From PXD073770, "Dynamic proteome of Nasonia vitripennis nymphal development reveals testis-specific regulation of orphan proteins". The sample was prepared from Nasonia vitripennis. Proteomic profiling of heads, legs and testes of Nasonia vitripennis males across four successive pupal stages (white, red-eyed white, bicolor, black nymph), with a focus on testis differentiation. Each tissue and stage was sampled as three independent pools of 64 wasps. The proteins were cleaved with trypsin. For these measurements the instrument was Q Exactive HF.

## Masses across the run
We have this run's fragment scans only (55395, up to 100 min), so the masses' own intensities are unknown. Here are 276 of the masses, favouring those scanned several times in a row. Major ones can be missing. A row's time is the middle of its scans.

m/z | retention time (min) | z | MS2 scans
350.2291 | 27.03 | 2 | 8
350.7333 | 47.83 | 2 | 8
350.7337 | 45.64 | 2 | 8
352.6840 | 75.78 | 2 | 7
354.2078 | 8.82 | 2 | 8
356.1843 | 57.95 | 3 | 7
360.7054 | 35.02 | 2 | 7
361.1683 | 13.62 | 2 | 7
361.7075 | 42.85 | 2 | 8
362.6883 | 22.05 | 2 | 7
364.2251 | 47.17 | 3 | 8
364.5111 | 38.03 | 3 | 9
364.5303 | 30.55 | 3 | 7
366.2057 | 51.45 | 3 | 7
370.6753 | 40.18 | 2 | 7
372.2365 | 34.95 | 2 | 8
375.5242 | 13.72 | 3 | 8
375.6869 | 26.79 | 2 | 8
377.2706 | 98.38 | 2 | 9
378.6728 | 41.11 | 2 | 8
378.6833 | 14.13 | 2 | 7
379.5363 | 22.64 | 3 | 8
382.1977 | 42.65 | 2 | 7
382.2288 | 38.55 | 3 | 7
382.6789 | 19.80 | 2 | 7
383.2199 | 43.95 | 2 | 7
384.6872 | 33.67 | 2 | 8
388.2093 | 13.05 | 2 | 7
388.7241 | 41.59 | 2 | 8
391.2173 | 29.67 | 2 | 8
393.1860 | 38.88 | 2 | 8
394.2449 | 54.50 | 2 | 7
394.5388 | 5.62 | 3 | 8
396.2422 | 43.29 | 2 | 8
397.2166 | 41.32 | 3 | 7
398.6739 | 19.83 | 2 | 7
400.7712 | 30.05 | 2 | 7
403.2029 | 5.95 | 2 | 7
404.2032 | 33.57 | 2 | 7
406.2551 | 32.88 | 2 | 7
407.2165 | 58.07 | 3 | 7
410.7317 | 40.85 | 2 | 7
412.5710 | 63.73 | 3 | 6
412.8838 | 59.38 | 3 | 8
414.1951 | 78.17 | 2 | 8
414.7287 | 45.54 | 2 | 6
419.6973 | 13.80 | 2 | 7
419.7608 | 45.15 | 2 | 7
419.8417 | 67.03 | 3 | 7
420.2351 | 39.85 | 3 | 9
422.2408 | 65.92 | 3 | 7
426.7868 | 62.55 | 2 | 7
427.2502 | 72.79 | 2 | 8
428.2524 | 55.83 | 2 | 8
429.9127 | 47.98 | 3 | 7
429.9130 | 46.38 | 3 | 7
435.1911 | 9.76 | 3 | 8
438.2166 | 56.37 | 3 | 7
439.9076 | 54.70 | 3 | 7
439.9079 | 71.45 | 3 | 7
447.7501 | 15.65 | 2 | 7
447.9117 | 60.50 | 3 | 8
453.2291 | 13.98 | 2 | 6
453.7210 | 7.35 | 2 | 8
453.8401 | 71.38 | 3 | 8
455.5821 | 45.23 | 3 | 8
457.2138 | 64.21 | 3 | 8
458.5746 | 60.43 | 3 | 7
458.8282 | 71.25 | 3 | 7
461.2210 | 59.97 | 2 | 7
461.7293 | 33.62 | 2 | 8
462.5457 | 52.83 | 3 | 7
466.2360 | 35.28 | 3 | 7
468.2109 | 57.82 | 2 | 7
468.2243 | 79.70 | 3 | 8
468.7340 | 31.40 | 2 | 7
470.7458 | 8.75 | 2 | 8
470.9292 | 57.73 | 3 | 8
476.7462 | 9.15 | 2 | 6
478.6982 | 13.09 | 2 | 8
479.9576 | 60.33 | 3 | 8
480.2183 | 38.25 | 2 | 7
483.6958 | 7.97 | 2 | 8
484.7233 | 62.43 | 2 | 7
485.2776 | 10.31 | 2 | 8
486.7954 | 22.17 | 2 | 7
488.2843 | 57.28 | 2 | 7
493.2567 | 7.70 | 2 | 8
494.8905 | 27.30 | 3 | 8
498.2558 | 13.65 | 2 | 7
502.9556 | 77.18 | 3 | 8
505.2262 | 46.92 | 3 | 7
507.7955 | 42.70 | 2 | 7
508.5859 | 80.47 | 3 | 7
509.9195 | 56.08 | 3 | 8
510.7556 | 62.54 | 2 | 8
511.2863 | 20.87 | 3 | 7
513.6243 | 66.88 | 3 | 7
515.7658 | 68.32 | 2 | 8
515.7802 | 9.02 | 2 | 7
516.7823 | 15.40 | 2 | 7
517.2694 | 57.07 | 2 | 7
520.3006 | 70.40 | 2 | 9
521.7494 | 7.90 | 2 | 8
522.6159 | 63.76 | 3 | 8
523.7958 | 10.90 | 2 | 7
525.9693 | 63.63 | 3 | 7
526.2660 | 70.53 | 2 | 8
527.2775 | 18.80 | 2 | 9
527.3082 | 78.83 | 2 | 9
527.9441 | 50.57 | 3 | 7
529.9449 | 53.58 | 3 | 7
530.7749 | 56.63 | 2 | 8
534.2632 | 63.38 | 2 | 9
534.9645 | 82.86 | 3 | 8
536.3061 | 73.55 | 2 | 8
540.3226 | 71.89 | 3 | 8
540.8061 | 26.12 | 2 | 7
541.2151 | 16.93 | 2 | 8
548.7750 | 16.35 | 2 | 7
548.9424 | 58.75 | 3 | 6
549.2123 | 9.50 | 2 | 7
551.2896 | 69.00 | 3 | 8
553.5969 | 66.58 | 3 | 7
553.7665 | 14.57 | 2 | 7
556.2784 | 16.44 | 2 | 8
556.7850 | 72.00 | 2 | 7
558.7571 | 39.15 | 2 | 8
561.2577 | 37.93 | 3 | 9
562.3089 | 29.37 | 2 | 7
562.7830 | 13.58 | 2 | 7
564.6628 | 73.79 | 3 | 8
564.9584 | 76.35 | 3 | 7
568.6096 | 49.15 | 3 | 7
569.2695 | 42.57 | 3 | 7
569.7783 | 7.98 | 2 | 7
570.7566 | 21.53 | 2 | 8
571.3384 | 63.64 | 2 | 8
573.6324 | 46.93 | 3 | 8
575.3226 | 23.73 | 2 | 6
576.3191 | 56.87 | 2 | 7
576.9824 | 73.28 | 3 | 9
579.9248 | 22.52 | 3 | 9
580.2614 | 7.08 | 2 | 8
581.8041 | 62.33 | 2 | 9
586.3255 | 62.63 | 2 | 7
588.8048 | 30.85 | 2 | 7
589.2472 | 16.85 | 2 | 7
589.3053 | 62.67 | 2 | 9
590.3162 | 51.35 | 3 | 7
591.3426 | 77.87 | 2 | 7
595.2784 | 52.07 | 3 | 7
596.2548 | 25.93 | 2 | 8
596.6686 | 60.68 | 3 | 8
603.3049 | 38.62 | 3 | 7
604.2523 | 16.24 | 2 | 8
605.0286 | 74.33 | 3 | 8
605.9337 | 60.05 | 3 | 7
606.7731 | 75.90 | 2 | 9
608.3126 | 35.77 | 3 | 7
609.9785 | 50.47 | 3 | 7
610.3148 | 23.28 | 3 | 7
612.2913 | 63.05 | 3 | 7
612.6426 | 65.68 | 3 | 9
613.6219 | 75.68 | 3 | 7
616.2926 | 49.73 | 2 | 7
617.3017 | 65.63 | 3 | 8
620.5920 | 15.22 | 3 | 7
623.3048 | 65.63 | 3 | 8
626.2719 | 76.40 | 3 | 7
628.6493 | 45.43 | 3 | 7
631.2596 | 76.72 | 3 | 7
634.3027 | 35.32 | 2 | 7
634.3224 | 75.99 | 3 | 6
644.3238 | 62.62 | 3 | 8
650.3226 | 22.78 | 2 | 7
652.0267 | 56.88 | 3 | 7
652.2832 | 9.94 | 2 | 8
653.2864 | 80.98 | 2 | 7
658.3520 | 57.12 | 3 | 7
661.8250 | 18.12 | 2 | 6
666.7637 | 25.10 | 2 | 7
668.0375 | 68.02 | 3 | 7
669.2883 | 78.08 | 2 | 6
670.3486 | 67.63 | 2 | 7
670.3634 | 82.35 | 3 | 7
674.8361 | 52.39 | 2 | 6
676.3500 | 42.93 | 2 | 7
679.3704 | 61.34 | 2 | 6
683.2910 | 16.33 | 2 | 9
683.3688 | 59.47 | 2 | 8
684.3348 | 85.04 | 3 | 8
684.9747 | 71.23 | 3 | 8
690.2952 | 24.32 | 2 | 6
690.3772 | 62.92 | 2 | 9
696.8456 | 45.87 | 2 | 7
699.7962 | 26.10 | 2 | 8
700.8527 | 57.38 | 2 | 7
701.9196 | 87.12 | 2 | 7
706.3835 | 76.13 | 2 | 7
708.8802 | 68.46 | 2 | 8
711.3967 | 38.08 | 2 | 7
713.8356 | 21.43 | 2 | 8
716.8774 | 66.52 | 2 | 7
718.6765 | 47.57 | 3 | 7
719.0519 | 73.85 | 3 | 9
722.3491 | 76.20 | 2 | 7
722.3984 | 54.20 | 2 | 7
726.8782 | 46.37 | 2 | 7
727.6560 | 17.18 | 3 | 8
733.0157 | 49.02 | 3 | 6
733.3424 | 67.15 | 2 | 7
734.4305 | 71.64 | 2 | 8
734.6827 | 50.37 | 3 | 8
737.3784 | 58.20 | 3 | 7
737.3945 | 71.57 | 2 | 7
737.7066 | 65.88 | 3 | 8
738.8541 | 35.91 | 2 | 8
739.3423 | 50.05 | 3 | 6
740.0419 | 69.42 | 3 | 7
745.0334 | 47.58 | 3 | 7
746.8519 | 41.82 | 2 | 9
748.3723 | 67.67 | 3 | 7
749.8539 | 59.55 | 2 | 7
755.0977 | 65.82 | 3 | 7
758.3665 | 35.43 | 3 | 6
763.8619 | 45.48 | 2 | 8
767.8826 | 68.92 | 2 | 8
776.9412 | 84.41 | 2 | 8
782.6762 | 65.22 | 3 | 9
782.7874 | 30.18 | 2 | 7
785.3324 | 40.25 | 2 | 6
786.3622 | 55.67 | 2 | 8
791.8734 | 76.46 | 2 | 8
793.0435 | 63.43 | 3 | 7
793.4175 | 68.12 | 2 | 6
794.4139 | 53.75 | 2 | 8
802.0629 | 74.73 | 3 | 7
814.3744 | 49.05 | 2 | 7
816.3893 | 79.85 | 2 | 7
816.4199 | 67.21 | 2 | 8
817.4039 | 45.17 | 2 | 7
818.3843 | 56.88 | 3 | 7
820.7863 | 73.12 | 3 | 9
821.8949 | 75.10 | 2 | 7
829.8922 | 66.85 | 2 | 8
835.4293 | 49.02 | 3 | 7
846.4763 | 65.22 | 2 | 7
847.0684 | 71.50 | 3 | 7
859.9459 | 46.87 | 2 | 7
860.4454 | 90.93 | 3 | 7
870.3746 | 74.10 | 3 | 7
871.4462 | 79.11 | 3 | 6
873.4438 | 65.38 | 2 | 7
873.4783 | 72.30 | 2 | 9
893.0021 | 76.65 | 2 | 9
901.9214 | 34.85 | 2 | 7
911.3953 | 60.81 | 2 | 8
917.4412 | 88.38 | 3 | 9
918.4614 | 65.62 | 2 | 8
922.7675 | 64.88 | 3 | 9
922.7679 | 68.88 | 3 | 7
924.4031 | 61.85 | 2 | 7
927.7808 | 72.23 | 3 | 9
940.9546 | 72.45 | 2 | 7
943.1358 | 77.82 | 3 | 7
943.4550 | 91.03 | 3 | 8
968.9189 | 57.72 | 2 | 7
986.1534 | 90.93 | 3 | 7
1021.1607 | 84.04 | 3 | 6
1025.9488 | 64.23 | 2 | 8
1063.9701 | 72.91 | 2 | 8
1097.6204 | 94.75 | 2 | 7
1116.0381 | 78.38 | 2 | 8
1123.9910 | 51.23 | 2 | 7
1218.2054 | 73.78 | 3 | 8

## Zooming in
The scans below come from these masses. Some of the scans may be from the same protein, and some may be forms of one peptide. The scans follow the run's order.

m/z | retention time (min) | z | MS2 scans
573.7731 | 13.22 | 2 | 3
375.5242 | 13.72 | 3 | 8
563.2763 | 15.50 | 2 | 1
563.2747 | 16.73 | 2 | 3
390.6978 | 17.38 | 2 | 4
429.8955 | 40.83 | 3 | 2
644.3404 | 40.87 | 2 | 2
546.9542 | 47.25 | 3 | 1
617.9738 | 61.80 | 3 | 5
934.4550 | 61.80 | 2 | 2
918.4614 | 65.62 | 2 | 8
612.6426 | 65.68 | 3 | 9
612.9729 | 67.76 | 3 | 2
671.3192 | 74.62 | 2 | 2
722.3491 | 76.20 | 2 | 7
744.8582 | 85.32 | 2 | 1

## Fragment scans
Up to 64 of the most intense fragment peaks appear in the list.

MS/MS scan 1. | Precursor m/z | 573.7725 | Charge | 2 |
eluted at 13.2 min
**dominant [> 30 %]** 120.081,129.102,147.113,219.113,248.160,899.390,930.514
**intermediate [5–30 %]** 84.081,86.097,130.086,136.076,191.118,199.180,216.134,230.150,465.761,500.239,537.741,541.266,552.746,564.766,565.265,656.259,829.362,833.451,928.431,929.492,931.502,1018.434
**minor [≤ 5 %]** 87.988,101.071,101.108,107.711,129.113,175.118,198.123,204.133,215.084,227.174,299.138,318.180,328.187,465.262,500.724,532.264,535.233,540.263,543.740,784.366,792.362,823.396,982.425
Top candidate: FAVNSDKDTK with a sodium ion in place of a proton (+21.982 Da) (unlocalised) - fairly high, 90%
Peak identities:
ion	m/z
y1-H2O	129.102
y2	248.160
b8	899.390
y1	147.113
b2	219.113
imm. F	120.081
precursor-NH3²⁺	565.265
a2	191.118
imm. K-NH3	84.081
precursor-H2O²⁺	564.766
y8	928.431
y1-NH3	130.086
y7	829.362
y2-H2O	230.150
y9²⁺	500.239
b6	656.259
b3	318.180
b9-H2O	982.425
b9²⁺	500.724
b7	784.366
imm. K	101.108

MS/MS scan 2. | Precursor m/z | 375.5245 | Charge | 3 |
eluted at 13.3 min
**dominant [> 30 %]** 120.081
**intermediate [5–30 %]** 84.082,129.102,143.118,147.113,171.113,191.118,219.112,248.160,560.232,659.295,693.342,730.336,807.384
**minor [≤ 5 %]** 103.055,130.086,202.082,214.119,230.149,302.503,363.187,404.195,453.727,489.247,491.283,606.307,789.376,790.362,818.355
Compared with scan 1, this peptide measures about 21.98 Da lighter. Recurring here: scan 1's b2, y1 and y2. Moved by the same mass, divided by the ion's charge: scan 1's y7 to 807.384, y9²⁺ to 489.247.
Top candidate: FAVNSDKDTK - high, 99%
Peak identities:
ion	m/z
imm. F	120.081
y2	248.160
internal AV-CO	143.118
a2	191.118
y7	807.384
y1-H2O	129.102
b2	219.112
internal AV	171.113
y6	693.342
y1	147.113
imm. K-NH3	84.082
y7-NH3	790.362
y8²⁺	453.727
y2-H2O	230.149
y4	491.283
y9²⁺	489.247
y1-NH3	130.086
y7²⁺	404.195
y3	363.187
internal VN	214.119
internal NS	202.082
y5	606.307
y7-H2O	789.376

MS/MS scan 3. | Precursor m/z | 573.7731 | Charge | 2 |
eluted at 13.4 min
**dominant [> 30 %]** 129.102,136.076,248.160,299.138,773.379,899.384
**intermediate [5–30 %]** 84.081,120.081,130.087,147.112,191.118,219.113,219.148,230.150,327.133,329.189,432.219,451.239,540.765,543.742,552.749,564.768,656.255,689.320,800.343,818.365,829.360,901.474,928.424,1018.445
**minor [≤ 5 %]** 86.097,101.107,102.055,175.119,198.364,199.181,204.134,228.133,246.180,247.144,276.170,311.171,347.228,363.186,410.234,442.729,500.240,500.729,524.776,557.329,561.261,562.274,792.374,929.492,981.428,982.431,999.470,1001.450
The same precursor as scan 1 and at about the same time. Shared peaks include scan 1's b6, b8, b9²⁺, y1, y2, y7, y8 and y9²⁺.
Top candidate: FAVNSDKDTK, carrying a sodium ion in place of a proton (+21.982 Da) at an undetermined site - fairly high, 90%
Peak identities:
ion	m/z
y1-H2O	129.102
y2	248.160
b8	899.384
imm. F	120.081
y1	147.112
b2	219.113
precursor-H2O²⁺	564.768
imm. K-NH3	84.081
a2	191.118
y8	928.424
b4	432.219
y2-H2O	230.150
y7	829.360
b6	656.255
y1-NH3	130.087
b9-H2O	982.431
imm. K	101.107
y9²⁺	500.240
b9²⁺	500.729
y9	999.470
y3	363.186

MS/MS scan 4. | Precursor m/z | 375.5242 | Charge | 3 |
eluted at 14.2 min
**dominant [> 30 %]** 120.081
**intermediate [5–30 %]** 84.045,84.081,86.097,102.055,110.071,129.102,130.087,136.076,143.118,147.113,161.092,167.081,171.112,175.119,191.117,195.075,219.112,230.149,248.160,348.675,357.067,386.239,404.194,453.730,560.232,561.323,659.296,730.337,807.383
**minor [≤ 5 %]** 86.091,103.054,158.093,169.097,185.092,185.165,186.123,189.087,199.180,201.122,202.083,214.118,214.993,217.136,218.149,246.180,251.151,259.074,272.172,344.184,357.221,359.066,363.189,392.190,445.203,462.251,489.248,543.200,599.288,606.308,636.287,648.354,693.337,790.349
The same precursor as scan 2. Shared peaks include that scan's y2, y3, y5, y6, y7, y7²⁺, y8²⁺ and y9²⁺.
Top candidate: FAVNSDKDTK - high, 99%
Peak identities:
ion	m/z
imm. F	120.081
y1-H2O	129.102
y2	248.160
internal AV-CO	143.118
imm. K-NH3	84.081
a2	191.117
y1	147.113
y7	807.383
y1-NH3	130.087
b2	219.112
internal AV	171.112
y7²⁺	404.194
y2-H2O	230.149
y8²⁺	453.730
y6	693.337
internal VN	214.118
y9²⁺	489.248
y7-NH3	790.349
internal VN-CO	186.123
y5	606.308
internal NS	202.083
internal NSDK	445.203
y3	363.189

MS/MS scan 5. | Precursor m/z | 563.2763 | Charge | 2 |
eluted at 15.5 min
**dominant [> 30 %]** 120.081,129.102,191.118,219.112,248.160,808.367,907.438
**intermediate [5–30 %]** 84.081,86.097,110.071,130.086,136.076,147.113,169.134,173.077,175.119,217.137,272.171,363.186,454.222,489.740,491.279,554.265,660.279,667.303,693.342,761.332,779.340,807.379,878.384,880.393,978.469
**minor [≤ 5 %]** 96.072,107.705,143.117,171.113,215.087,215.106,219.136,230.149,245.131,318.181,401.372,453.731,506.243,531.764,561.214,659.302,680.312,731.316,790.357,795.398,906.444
Compared with scan 2, this peptide measures about 0.99 Da heavier. Shared peaks include that scan's b2, y1, y2, y3, y4 and y6. Moved by the same mass, divided by the ion's charge: that scan's y7 to 808.367, y8²⁺ to 454.222, y9²⁺ to 489.740.
Top candidate: FAVN[Deamidated]SDKDTK - high, 99%
Peak identities:
ion	m/z
b2	219.112
imm. F	120.081
a2	191.118
y2	248.160
y7	808.367
y1-H2O	129.102
y8	907.438
b8	878.384
y6	693.342
imm. K-NH3	84.081
y1	147.113
y9	978.469
y8²⁺	454.222
y1-NH3	130.086
y3	363.186
y9²⁺	489.740
y4	491.279
precursor-H2O²⁺	554.265
internal AV-CO	143.117
internal AV	171.113
y7-H2O	790.357
b3	318.181
y2-H2O	230.149

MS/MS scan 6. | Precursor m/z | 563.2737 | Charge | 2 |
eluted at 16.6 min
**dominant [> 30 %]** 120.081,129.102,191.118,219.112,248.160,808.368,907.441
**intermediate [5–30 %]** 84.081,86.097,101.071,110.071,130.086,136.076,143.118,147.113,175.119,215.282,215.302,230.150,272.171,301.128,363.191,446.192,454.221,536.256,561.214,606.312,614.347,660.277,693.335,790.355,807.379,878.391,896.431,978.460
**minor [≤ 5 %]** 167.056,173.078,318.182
Same precursor as scan 5. Shared peaks include scan 5's y1, y2, y3, y6, y7, y8, y8²⁺ and y9.
Top candidate: FAVN[Deamidated]SDKDTK - high, 99%
Peak identities:
ion	m/z
b2	219.112
imm. F	120.081
y1-H2O	129.102
a2	191.118
y7	808.368
y2	248.160
y8	907.441
y6	693.335
imm. K-NH3	84.081
y1	147.113
y8²⁺	454.221
b8	878.391
y5	606.312
y7-H2O	790.355
y2-H2O	230.150
y9	978.460
y1-NH3	130.086
y3	363.191
b3	318.182

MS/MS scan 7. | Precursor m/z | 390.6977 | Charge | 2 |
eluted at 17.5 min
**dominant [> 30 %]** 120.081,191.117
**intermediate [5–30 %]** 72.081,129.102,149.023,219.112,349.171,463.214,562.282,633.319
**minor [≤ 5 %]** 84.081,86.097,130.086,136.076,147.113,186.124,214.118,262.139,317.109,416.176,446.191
Against scan 4, this peptide measures about 344.17 Da lighter. Shared peaks include scan 4's b2 and y1. Moved by the same mass: scan 4's y5 to 262.139 (y2 here), y6 to 349.171 (y3 here), y7 to 463.214 (y4 here).
Top candidate: FAVNSDK - high, 99%
Peak identities:
ion	m/z
imm. F	120.081
a2	191.117
y5	562.282
b2	219.112
y4	463.214
y6	633.319
y3	349.171
imm. V	72.081
y1-H2O	129.102
y1	147.113
y2	262.139
y4-NH3	446.191
y1-NH3	130.086
internal VNSD	416.176
imm. K-NH3	84.081
internal NSD	317.109
internal VN	214.118
internal VN-CO	186.124

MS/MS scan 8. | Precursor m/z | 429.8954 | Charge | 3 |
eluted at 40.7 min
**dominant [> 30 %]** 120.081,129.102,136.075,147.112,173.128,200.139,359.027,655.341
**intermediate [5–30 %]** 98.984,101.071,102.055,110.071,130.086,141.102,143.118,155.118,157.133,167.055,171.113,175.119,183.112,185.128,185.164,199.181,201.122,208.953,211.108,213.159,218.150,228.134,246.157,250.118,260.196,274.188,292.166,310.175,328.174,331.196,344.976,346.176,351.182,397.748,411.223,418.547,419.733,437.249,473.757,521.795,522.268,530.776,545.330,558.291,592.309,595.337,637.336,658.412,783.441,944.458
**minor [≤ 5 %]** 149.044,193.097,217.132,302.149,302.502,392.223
Top candidate: NLNYKPFTYK - high, 99%
Peak identities:
ion	m/z
y1-H2O	129.102
a2	200.139
imm. Y	136.075
y5	655.341
y1	147.112
imm. F	120.081
y1-NH3	130.086
y2	310.175
y3	411.223
b2	228.134
y8²⁺	530.776
y6	783.441
internal PFT	346.176
y2-H2O	292.166
y5²⁺	328.174
y8-NH3²⁺	522.268
b2-NH3	211.108
y4	558.291
y5-H2O	637.336
y7²⁺	473.757
y6²⁺	392.223

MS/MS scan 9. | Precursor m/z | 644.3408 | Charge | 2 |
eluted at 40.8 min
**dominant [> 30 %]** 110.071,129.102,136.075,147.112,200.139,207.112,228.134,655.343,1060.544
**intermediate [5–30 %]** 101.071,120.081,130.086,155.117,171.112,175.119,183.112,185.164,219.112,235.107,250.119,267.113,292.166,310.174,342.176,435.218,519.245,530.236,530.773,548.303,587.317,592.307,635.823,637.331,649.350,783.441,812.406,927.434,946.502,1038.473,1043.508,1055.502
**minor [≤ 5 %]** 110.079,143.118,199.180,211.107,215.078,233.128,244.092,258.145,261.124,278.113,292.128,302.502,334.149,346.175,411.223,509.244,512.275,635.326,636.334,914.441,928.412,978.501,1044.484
Same neutral mass as scan 8, in a different charge state and at about the same time. Recurring here: scan 8's b2, y1, y2, y3, y5, y6 and y8²⁺.
Top candidate: NLNYKPFTYK - high, 99%
Peak identities:
ion	m/z
a2	200.139
y5	655.343
imm. Y	136.075
y1-H2O	129.102
b2	228.134
y8	1060.544
y1	147.112
y1-NH3	130.086
y7	946.502
y6	783.441
b3	342.176
y8²⁺	530.773
imm. F	120.081
y2	310.174
y9²⁺	587.317
precursor-NH3²⁺	635.823
y8-NH3	1043.508
y5-H2O	637.331
y2-H2O	292.166
internal NY-CO	250.119
b2-NH3	211.107
internal NY	278.113
b8	978.501
y3	411.223
internal PFT	346.175
precursor-H2O²⁺	635.326

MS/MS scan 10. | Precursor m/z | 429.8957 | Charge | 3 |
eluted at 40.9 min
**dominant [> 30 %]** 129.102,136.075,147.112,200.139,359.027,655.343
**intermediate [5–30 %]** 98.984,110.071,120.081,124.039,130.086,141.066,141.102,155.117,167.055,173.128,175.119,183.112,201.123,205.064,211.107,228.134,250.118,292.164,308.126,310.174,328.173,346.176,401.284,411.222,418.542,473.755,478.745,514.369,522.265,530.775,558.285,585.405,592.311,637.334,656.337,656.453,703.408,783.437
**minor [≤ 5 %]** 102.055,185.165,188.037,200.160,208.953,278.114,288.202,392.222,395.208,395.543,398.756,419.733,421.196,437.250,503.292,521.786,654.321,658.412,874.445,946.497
Same precursor as scan 8 and at about the same time. Recurring here: scan 8's y3, y4, y5, y5²⁺, y6, y6²⁺, y7²⁺ and y8²⁺.
Top candidate: NLNYKPFTYK - high, 99%
Peak identities:
ion	m/z
y1-H2O	129.102
a2	200.139
y5	655.343
imm. Y	136.075
y1	147.112
imm. F	120.081
y1-NH3	130.086
y2	310.174
y3	411.222
internal NY-CO	250.118
y8²⁺	530.775
y6	783.437
b2-NH3	211.107
y2-H2O	292.164
b2	228.134
y4	558.285
y5²⁺	328.173
y5-H2O	637.334
internal PFT	346.176
y8-NH3²⁺	522.265
y7²⁺	473.755
y7	946.497
internal NY	278.114
y6²⁺	392.222

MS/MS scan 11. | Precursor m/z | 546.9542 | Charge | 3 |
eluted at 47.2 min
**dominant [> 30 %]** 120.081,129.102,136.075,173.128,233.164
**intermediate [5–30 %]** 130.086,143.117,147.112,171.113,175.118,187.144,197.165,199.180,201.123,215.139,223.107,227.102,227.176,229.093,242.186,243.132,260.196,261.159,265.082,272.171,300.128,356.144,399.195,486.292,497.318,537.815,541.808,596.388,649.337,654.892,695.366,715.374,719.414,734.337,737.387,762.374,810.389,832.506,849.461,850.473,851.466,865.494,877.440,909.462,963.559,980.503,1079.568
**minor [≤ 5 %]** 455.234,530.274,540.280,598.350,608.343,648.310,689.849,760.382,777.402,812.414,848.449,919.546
Top candidate: FINNAVAVDSFKEGK - high, 99%
Peak identities:
ion	m/z
y1-H2O	129.102
imm. F	120.081
a2	233.164
y9	980.503
y1	147.112
internal NNA	300.128
y1-NH3	130.086
y7	810.389
y10	1079.568
y8	909.462
b2	261.159
y14-H2O²⁺	737.387
y6	695.366
internal NNAV	399.195
y8²⁺	455.234
y13²⁺	689.849
y5	608.343
y10²⁺	540.280

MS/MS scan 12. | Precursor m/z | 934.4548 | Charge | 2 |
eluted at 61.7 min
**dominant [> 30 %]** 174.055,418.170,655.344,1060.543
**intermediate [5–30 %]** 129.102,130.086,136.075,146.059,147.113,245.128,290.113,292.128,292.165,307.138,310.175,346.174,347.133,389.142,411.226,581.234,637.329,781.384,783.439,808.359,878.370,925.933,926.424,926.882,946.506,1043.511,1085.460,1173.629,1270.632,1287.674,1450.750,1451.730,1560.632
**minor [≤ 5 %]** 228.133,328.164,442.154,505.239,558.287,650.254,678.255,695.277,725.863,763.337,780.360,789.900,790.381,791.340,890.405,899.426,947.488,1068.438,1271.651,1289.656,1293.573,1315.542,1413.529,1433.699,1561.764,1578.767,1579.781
Against scan 9, the neutral mass is about 580.23 Da heavier. The peaks in common include that scan's y1, y2, y3, y5, y6, y7 and y8. Shifted by that mass: scan 9's b2 to 808.359 (b6 here).
Top candidate: AW[Dioxidation]QYNLNYKPFTYK - fairly high, 90%
Peak identities:
ion	m/z
y5	655.344
b3	418.170
y8	1060.543
y2	310.175
b2	290.113
y10	1287.674
y11	1450.750
y9	1173.629
y7	946.506
y6	783.439
y1	147.113
y1-H2O	129.102
y3	411.226
imm. Y	136.075
y5-H2O	637.329
b6	808.359
y1-NH3	130.086
b4	581.234
y12-NH3²⁺	781.384
b8	1085.460
internal W[Dioxidation]Q	347.133
internal PFT	346.174
y10-NH3	1270.632
y8-NH3	1043.511
internal PF	245.128
precursor-NH3²⁺	925.933
y2-H2O	292.165
internal QY	292.128
y11-NH3	1433.699
b5-NH3	678.255
internal YNLN	505.239
y12-NH3	1561.764
y4	558.287
a6	780.360
b5	695.277
b8-NH3	1068.438
internal PFT-H2O	328.164
internal NL	228.133
b10-NH3	1293.573
b6-NH3	791.340
y11²⁺	725.863
y12²⁺	789.900

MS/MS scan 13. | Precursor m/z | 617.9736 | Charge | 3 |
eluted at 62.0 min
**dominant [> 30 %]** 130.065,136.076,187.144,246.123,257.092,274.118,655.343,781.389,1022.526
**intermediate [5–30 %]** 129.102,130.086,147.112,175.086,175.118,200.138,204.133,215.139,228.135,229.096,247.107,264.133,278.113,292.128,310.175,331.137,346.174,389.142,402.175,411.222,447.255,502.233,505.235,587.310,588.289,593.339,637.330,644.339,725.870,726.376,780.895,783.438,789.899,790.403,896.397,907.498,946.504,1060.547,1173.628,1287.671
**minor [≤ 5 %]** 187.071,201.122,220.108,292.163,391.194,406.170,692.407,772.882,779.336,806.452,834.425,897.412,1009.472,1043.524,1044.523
Relative to scan 12, the neutral mass is about 16.00 Da lighter. Recurring here: that scan's y5, y6, y7, y8, y9, y10, y11²⁺ and y12²⁺. Moved by the same mass: that scan's b2 to 274.118, b3 to 402.175.
Top candidate: AW[Oxidation]QYNLNYKPFTYK - medium, 75%
Peak identities:
ion	m/z
y5	655.343
a2	246.123
b2	274.118
imm. Y	136.076
y12-NH3²⁺	781.389
y1-H2O	129.102
y8	1060.547
y7	946.504
y1	147.112
y11²⁺+i	726.376
y11²⁺	725.870
y2	310.175
internal YN	278.113
y12-H2O²⁺	780.895
internal NL	228.135
y6	783.438
internal QY-CO	264.133
y1-NH3	130.086
y3	411.222
y12²⁺+i	790.403
internal QY	292.128
y10²⁺	644.339
y9	1173.628
y5-H2O	637.330
y10	1287.671
internal PFT	346.174
internal NL-CO	200.138
internal W[Oxidation]Q	331.137
b3	402.175
y12²⁺	789.899
internal QYN	406.170
internal YNL	391.194
y2-H2O	292.163
y8-NH3+i	1044.523
y8-NH3	1043.524

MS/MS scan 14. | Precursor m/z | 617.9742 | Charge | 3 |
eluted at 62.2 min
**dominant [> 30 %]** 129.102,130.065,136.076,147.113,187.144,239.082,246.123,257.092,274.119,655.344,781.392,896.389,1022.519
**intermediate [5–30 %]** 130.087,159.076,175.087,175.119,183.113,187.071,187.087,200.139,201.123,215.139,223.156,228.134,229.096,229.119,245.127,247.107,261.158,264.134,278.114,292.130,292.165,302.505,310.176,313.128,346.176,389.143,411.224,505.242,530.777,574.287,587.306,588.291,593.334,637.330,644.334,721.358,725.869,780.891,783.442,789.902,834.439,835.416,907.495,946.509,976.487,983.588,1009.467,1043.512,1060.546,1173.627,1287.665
Relative to scan 12, this peptide measures about 15.99 Da lighter. Shared peaks include that scan's y5, y6, y7, y8, y9, y10, y11²⁺ and y12²⁺. Moved by the same mass: scan 12's b2 to 274.119.
Top candidate: AW[Oxidation]QYNLNYKPFTYK - medium, 75%
Peak identities:
ion	m/z
y5	655.344
imm. Y	136.076
y1-H2O	129.102
a2	246.123
y12-NH3²⁺	781.392
y1	147.113
b2	274.119
y8	1060.546
y2	310.176
internal NL	228.134
y1-NH3	130.087
y6	783.442
internal YN	278.114
y12-H2O²⁺	780.891
y7	946.509
y10	1287.665
y11²⁺	725.869
y3	411.224
internal QY-CO	264.134
y12²⁺	789.902
y5-H2O	637.330
y10²⁺	644.334
y9	1173.627
internal PFT	346.176
internal NL-CO	200.139
internal PF	245.127
y8²⁺	530.777
internal QY	292.130
internal YNLN	505.242
y8-NH3	1043.512
y2-H2O	292.165

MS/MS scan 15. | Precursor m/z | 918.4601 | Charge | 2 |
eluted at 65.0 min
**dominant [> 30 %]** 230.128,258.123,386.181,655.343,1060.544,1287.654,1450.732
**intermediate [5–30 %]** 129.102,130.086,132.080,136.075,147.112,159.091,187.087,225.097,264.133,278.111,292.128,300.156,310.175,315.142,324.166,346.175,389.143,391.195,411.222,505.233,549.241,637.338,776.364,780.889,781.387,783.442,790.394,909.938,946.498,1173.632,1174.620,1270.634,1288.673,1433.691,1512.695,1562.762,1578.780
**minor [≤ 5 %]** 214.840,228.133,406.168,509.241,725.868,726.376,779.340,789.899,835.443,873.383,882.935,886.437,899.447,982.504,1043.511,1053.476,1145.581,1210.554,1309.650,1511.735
Relative to scan 12, this peptide measures about 31.99 Da lighter. Shared peaks include scan 12's y6, y7, y8, y9, y10, y11, y11²⁺ and y12²⁺. Shifted by that mass: that scan's b2 to 258.123, b3 to 386.181, b4 to 549.241, b6 to 776.364, b8 to 1053.476.
Top candidate: AWQYNLNYKPFTYK - high, 99%
Peak identities:
ion	m/z
y5	655.343
b2	258.123
y11	1450.732
b3	386.181
a2	230.128
y8	1060.544
y10	1287.654
y3	411.222
y12-NH3²⁺	781.387
y2	310.175
y6	783.442
y7	946.498
y9	1173.632
y1	147.112
y1-H2O	129.102
y5-H2O	637.338
imm. Y	136.075
y12-H2O²⁺	780.889
internal WQ	315.142
internal QY	292.128
internal QY-CO	264.133
b6	776.364
imm. W	159.091
y11-NH3	1433.691
internal PFT	346.175
b4	549.241
internal YN	278.111
internal YNL	391.195
precursor-NH3²⁺	909.938
y12	1578.780
y10-NH3	1270.634
y1-NH3	130.086
y11²⁺+i	726.376
b7-NH3	873.383
internal NL	228.133
y11²⁺	725.868
b8	1053.476
y13²⁺	882.935
y12²⁺	789.899
y8-NH3	1043.511
internal PFTY	509.241
internal QYN	406.168

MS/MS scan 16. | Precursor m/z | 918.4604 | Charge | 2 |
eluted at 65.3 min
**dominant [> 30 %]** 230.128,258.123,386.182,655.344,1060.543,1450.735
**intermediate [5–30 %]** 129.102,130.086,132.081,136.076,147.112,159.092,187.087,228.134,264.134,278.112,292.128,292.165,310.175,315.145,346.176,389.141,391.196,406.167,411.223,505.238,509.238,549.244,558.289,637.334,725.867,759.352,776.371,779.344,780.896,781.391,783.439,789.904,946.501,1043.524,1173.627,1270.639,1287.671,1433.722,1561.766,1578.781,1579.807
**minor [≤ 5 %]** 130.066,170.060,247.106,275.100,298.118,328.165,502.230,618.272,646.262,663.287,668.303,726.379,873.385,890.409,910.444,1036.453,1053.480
Same precursor as scan 15 and at about the same time. The peaks in common include that scan's y7, y8, y9, y10, y11, y11²⁺, y12 and y12²⁺.
Top candidate: AWQYNLNYKPFTYK - high, 99%
Peak identities:
ion	m/z
y5	655.344
b2	258.123
b3	386.182
y11	1450.735
y8	1060.543
a2	230.128
y10	1287.671
y6	783.439
y2	310.175
y9	1173.627
y12-NH3²⁺	781.391
y3	411.223
y7	946.501
y1	147.112
y5-H2O	637.334
internal WQ	315.145
internal YNLN	505.238
internal QY-CO	264.134
internal PFT	346.176
b6	776.371
y10-NH3	1270.639
y1-H2O	129.102
y12²⁺	789.904
internal YN	278.112
y12-NH3	1561.766
y12	1578.781
internal QY	292.128
y12-H2O²⁺	780.896
imm. Y	136.076
b4	549.244
imm. W	159.092
y1-NH3	130.086
y4	558.289
y8-NH3	1043.524
y11²⁺	725.867
internal PFTY	509.238
internal YNL	391.196
b6-NH3	759.352
y2-H2O	292.165
internal NL	228.134
b5-NH3	646.262
b8	1053.480
b5	663.287
internal PFT-H2O	328.165
b8-NH3	1036.453
b7	890.409
b7-NH3	873.385

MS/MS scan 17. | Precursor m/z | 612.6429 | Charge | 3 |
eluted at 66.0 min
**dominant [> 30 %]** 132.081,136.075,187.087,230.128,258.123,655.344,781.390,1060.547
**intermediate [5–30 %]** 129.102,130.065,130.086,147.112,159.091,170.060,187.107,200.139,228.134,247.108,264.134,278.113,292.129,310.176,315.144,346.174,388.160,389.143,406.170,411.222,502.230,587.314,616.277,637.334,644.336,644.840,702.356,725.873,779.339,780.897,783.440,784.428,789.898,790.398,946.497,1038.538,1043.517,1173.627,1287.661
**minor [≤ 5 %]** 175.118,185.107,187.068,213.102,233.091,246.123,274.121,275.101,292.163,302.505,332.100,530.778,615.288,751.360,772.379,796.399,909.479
The same neutral mass as scan 16, in a different charge state. Recurring here: that scan's y5, y6, y7, y8, y9, y10, y11²⁺ and y12²⁺.
Top candidate: AWQYNLNYKPFTYK - high, 99%
Peak identities:
ion	m/z
y5	655.344
a2	230.128
b2	258.123
imm. Y	136.075
y12-NH3²⁺	781.390
y8	1060.547
imm. W	159.091
y1-H2O	129.102
y7	946.497
y6	783.440
internal YN	278.113
y1	147.112
y12-H2O²⁺	780.897
y2	310.176
internal QY-CO	264.134
y11²⁺	725.873
y1-NH3	130.086
y9	1173.627
y5-H2O	637.334
y3	411.222
y10	1287.661
internal QY	292.129
y12²⁺+i	790.398
internal QYN	406.170
internal NL	228.134
y12²⁺	789.898
y8-NH3	1043.517
internal WQ	315.144
internal PFT	346.174
y9²⁺	587.314
internal NL-CO	200.139
y10²⁺+i	644.840
y10²⁺	644.336
y2-H2O	292.163
y8²⁺	530.778

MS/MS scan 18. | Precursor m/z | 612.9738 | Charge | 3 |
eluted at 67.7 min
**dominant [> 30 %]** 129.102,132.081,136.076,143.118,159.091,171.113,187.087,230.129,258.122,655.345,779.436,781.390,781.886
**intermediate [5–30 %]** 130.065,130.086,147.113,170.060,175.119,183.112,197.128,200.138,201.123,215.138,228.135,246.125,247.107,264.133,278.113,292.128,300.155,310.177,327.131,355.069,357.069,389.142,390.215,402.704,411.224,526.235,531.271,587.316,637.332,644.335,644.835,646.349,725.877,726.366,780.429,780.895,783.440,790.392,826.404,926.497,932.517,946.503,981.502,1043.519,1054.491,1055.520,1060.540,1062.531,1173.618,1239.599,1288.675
Compared with scan 17, the neutral mass is about 0.99 Da heavier. The peaks in common include that scan's y2, y3, y5, y6, y7, y8, y9 and y9²⁺. Moved by the same mass, divided by the ion's charge: scan 17's y10 to 1288.675, y10²⁺ to 644.835, y11²⁺ to 726.366, y12²⁺ to 790.392.
Top candidate: AWQYN[Deamidated]LNYKPFTYK - fairly high, 90%; AWQ[Deamidated]YNLNYKPFTYK - very low, 5%
Peak identities (top candidate):
ion	m/z
y5	655.345
a2	230.129
imm. Y	136.076
b2	258.122
y1-H2O	129.102
y12-NH3²⁺	781.886
y12-H2O²⁺	781.390
imm. W	159.091
y1	147.113
y7	946.503
y11²⁺	726.366
y8	1060.540
y1-NH3	130.086
y6	783.440
y2	310.177
internal NY	278.113
internal QY-CO	264.133
y3	411.224
y10²⁺	644.835
y5-H2O	637.332
internal LN	228.135
y10	1288.675
y8-NH3	1043.519
y12²⁺	790.392
internal QY	292.128
internal LN-CO	200.138
y9²⁺	587.316
y9	1173.618

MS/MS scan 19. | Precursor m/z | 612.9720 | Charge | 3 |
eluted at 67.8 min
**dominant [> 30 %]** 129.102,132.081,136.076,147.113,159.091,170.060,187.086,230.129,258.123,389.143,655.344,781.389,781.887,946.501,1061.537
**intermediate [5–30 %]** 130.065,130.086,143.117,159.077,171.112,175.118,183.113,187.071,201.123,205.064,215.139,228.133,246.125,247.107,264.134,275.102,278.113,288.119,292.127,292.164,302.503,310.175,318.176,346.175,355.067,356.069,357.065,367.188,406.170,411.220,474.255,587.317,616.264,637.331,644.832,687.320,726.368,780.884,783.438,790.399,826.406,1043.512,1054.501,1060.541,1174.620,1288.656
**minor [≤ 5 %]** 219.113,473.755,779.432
The same precursor as scan 18 and at about the same time. The peaks in common include that scan's y6, y7, y8, y9²⁺, y10, y10²⁺, y11²⁺ and y12²⁺.
Top candidate: AWQYN[Deamidated]LNYKPFTYK - fairly high, 90%; AWQYNLN[Deamidated]YKPFTYK - very low, 10%
Peak identities (top candidate):
ion	m/z
y5	655.344
a2	230.129
y1-H2O	129.102
imm. Y	136.076
y12-H2O²⁺+i	781.887
b2	258.123
y12-H2O²⁺	781.389
y1	147.113
imm. W	159.091
y7	946.501
internal NY	278.113
y11²⁺	726.368
y6	783.438
y1-NH3	130.086
y8	1060.541
y2	310.175
internal QY-CO	264.134
y5-H2O	637.331
y10	1288.656
y3	411.220
internal LN	228.133
y9²⁺	587.317
internal QY	292.127
y10²⁺	644.832
y12²⁺	790.399
y2-H2O	292.164
internal PFT	346.175
y8-NH3	1043.512
y7²⁺	473.755

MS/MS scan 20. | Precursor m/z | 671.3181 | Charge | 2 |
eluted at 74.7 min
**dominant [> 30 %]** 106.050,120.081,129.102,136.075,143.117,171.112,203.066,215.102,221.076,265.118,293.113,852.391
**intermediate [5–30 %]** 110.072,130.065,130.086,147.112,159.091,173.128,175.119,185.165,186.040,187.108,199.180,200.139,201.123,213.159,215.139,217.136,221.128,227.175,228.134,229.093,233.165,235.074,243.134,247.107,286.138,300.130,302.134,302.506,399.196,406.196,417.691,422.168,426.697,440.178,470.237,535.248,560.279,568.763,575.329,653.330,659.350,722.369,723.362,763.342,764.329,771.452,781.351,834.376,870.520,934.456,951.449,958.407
Top candidate: EYFINNAVAVDS - high, 99%
Peak identities:
ion	m/z
imm. F	120.081
y2	221.076
b2	293.113
imm. Y	136.075
y2-H2O	203.066
a2	265.118
internal AV	171.112
internal AV-CO	143.117
internal VD	215.102
b7	852.391
y1	106.050
b7-H2O	834.376
internal AVD	286.138
internal NNA	300.130
b3	440.178
b6	781.351
b3-H2O	422.168
internal VD-CO	187.108
internal NNAV	399.196
internal NN	229.093
b6-NH3	764.329
b6-H2O	763.342
b4-H2O	535.248
internal IN-CO	200.139
b8	951.449
y3-H2O	302.134
internal IN	228.134

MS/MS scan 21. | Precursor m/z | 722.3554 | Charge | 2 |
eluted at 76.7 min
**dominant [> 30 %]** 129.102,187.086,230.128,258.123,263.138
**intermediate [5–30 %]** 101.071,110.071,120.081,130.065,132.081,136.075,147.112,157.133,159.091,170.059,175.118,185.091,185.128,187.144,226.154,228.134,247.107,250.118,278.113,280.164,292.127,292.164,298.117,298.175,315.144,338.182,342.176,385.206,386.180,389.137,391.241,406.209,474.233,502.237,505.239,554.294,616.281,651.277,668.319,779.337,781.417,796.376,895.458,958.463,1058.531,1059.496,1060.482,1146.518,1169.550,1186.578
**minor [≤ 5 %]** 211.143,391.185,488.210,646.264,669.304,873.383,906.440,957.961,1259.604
Relative to scan 15, this peptide measures about 392.21 Da lighter. Shared peaks include that scan's b2 and b3. Shifted by that mass: scan 15's y5 to 263.138 (y2 here), y6 to 391.241 (y3 here), y7 to 554.294 (y4 here), y9 to 781.417 (y6 here), y10 to 895.458 (y7 here).
Top candidate: AWQYNLNYKPF - high, 98%
Peak identities:
ion	m/z
y2	263.138
b2	258.123
a2	230.128
imm. Q	101.071
y3	391.241
b3	386.180
internal YNLN	505.239
imm. Y	136.075
y8	1058.531
imm. W	159.091
imm. F	120.081
y7	895.458
internal NLN	342.176
y9-NH3	1169.550
y9	1186.578
y4	554.294
y6	781.417
internal NYK	406.209
b5-NH3	646.264
b7-NH3	873.383

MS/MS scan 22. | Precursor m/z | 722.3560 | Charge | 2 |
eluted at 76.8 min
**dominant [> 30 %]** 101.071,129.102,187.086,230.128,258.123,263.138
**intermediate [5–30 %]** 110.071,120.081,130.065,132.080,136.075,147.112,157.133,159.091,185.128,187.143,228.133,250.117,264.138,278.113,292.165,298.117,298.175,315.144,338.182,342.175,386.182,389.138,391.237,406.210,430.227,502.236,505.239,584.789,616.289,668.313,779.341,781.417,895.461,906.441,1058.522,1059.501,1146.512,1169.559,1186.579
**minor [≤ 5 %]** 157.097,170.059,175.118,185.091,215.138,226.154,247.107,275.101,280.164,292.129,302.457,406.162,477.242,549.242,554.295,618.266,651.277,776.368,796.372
The same precursor as scan 21 and at about the same time. Shared peaks include that scan's b3, y2, y3, y4, y6, y7, y8 and y9.
Top candidate: AWQYNLNYKPF - high, 99%
Peak identities:
ion	m/z
y2	263.138
b2	258.123
a2	230.128
imm. Q	101.071
y3	391.237
b3	386.182
internal YN	278.113
internal YNLN	505.239
internal YK	292.165
internal NL	228.133
imm. Y	136.075
y8	1058.522
imm. F	120.081
imm. W	159.091
y7	895.461
internal WQ	315.144
y9-NH3	1169.559
internal YN-CO	250.117
y9	1186.579
internal NLN	342.175
y6	781.417
b6	776.368
internal QY	292.129
internal KP	226.154
b4	549.242
y4	554.295

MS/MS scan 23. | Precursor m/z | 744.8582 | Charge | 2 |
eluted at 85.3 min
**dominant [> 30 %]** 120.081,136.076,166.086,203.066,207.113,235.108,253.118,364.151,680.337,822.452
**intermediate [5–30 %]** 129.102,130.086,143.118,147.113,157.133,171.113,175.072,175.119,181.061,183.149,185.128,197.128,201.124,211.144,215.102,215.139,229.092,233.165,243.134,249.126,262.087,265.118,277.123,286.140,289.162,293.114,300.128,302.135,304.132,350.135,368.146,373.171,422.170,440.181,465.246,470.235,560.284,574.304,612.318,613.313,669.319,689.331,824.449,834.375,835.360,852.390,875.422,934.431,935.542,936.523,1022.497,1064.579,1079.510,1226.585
Against scan 20, this peptide measures about 147.08 Da heavier. Recurring here: that scan's b2, b3 and b7.
Top candidate: EYFINNAVAVDSF - high, 99%
Peak identities:
ion	m/z
imm. F	120.081
y1	166.086
y2-H2O	235.108
y2	253.118
imm. Y	136.076
y3-H2O	350.135
b2	293.114
a2	265.118
b7-H2O	834.375
internal AVD	286.140
b7	852.390
b7-NH3	835.360
internal NNA	300.128
y3	368.146
b9	1022.497
b3	440.181
b3-H2O	422.170
b8-NH3	934.431
internal AVDS	373.171
internal VDS	302.135

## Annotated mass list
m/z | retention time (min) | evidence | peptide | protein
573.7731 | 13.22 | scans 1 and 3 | FAVNSDKDTK with a sodium ion in place of a proton (+21.982 Da) (unlocalised) | Uncharacterized protein (A0A7M7IX93)
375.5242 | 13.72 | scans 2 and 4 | FAVNSDKDTK | Uncharacterized protein (A0A7M7IX93)
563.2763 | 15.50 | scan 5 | FAVN[Deamidated]SDKDTK | Uncharacterized protein (A0A7M7IX93)
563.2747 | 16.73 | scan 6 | FAVN[Deamidated]SDKDTK | Uncharacterized protein (A0A7M7IX93)
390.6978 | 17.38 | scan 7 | FAVNSDK | Uncharacterized protein (A0A7M7IX93)
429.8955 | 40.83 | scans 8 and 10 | NLNYKPFTYK | Uncharacterized protein (A0A7M7IX93)
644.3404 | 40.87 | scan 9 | NLNYKPFTYK | Uncharacterized protein (A0A7M7IX93)
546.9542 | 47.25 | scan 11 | FINNAVAVDSFKEGK | Uncharacterized protein (A0A7M7IX93)
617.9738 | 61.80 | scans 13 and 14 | AW[Oxidation]QYNLNYKPFTYK (uncertain) | Uncharacterized protein (A0A7M7IX93), if the peptide is right
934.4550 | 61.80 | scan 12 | AW[Dioxidation]QYNLNYKPFTYK | Uncharacterized protein (A0A7M7IX93)
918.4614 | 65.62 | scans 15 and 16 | AWQYNLNYKPFTYK | Uncharacterized protein (A0A7M7IX93)
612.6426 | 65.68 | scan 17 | AWQYNLNYKPFTYK | Uncharacterized protein (A0A7M7IX93)
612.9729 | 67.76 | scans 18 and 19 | AWQYN[Deamidated]LNYKPFTYK (site uncertain) | Uncharacterized protein (A0A7M7IX93)
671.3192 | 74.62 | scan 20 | EYFINNAVAVDS | Uncharacterized protein (A0A7M7IX93)
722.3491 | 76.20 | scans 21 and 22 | AWQYNLNYKPF | Uncharacterized protein (A0A7M7IX93)
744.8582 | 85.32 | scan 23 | EYFINNAVAVDSF | Uncharacterized protein (A0A7M7IX93)

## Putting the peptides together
- Scans 1, 2, 3, 4, 5, 6, 7, 8, 9, 10, 11, 12, 15, 16, 17, 18, 19, 20, 21, 22 and 23: 8 peptides of Uncharacterized protein (A0A7M7IX93). These scans cover residues 479-495 and 501-524 of its 698 residues. Scans 13 and 14 may belong here too.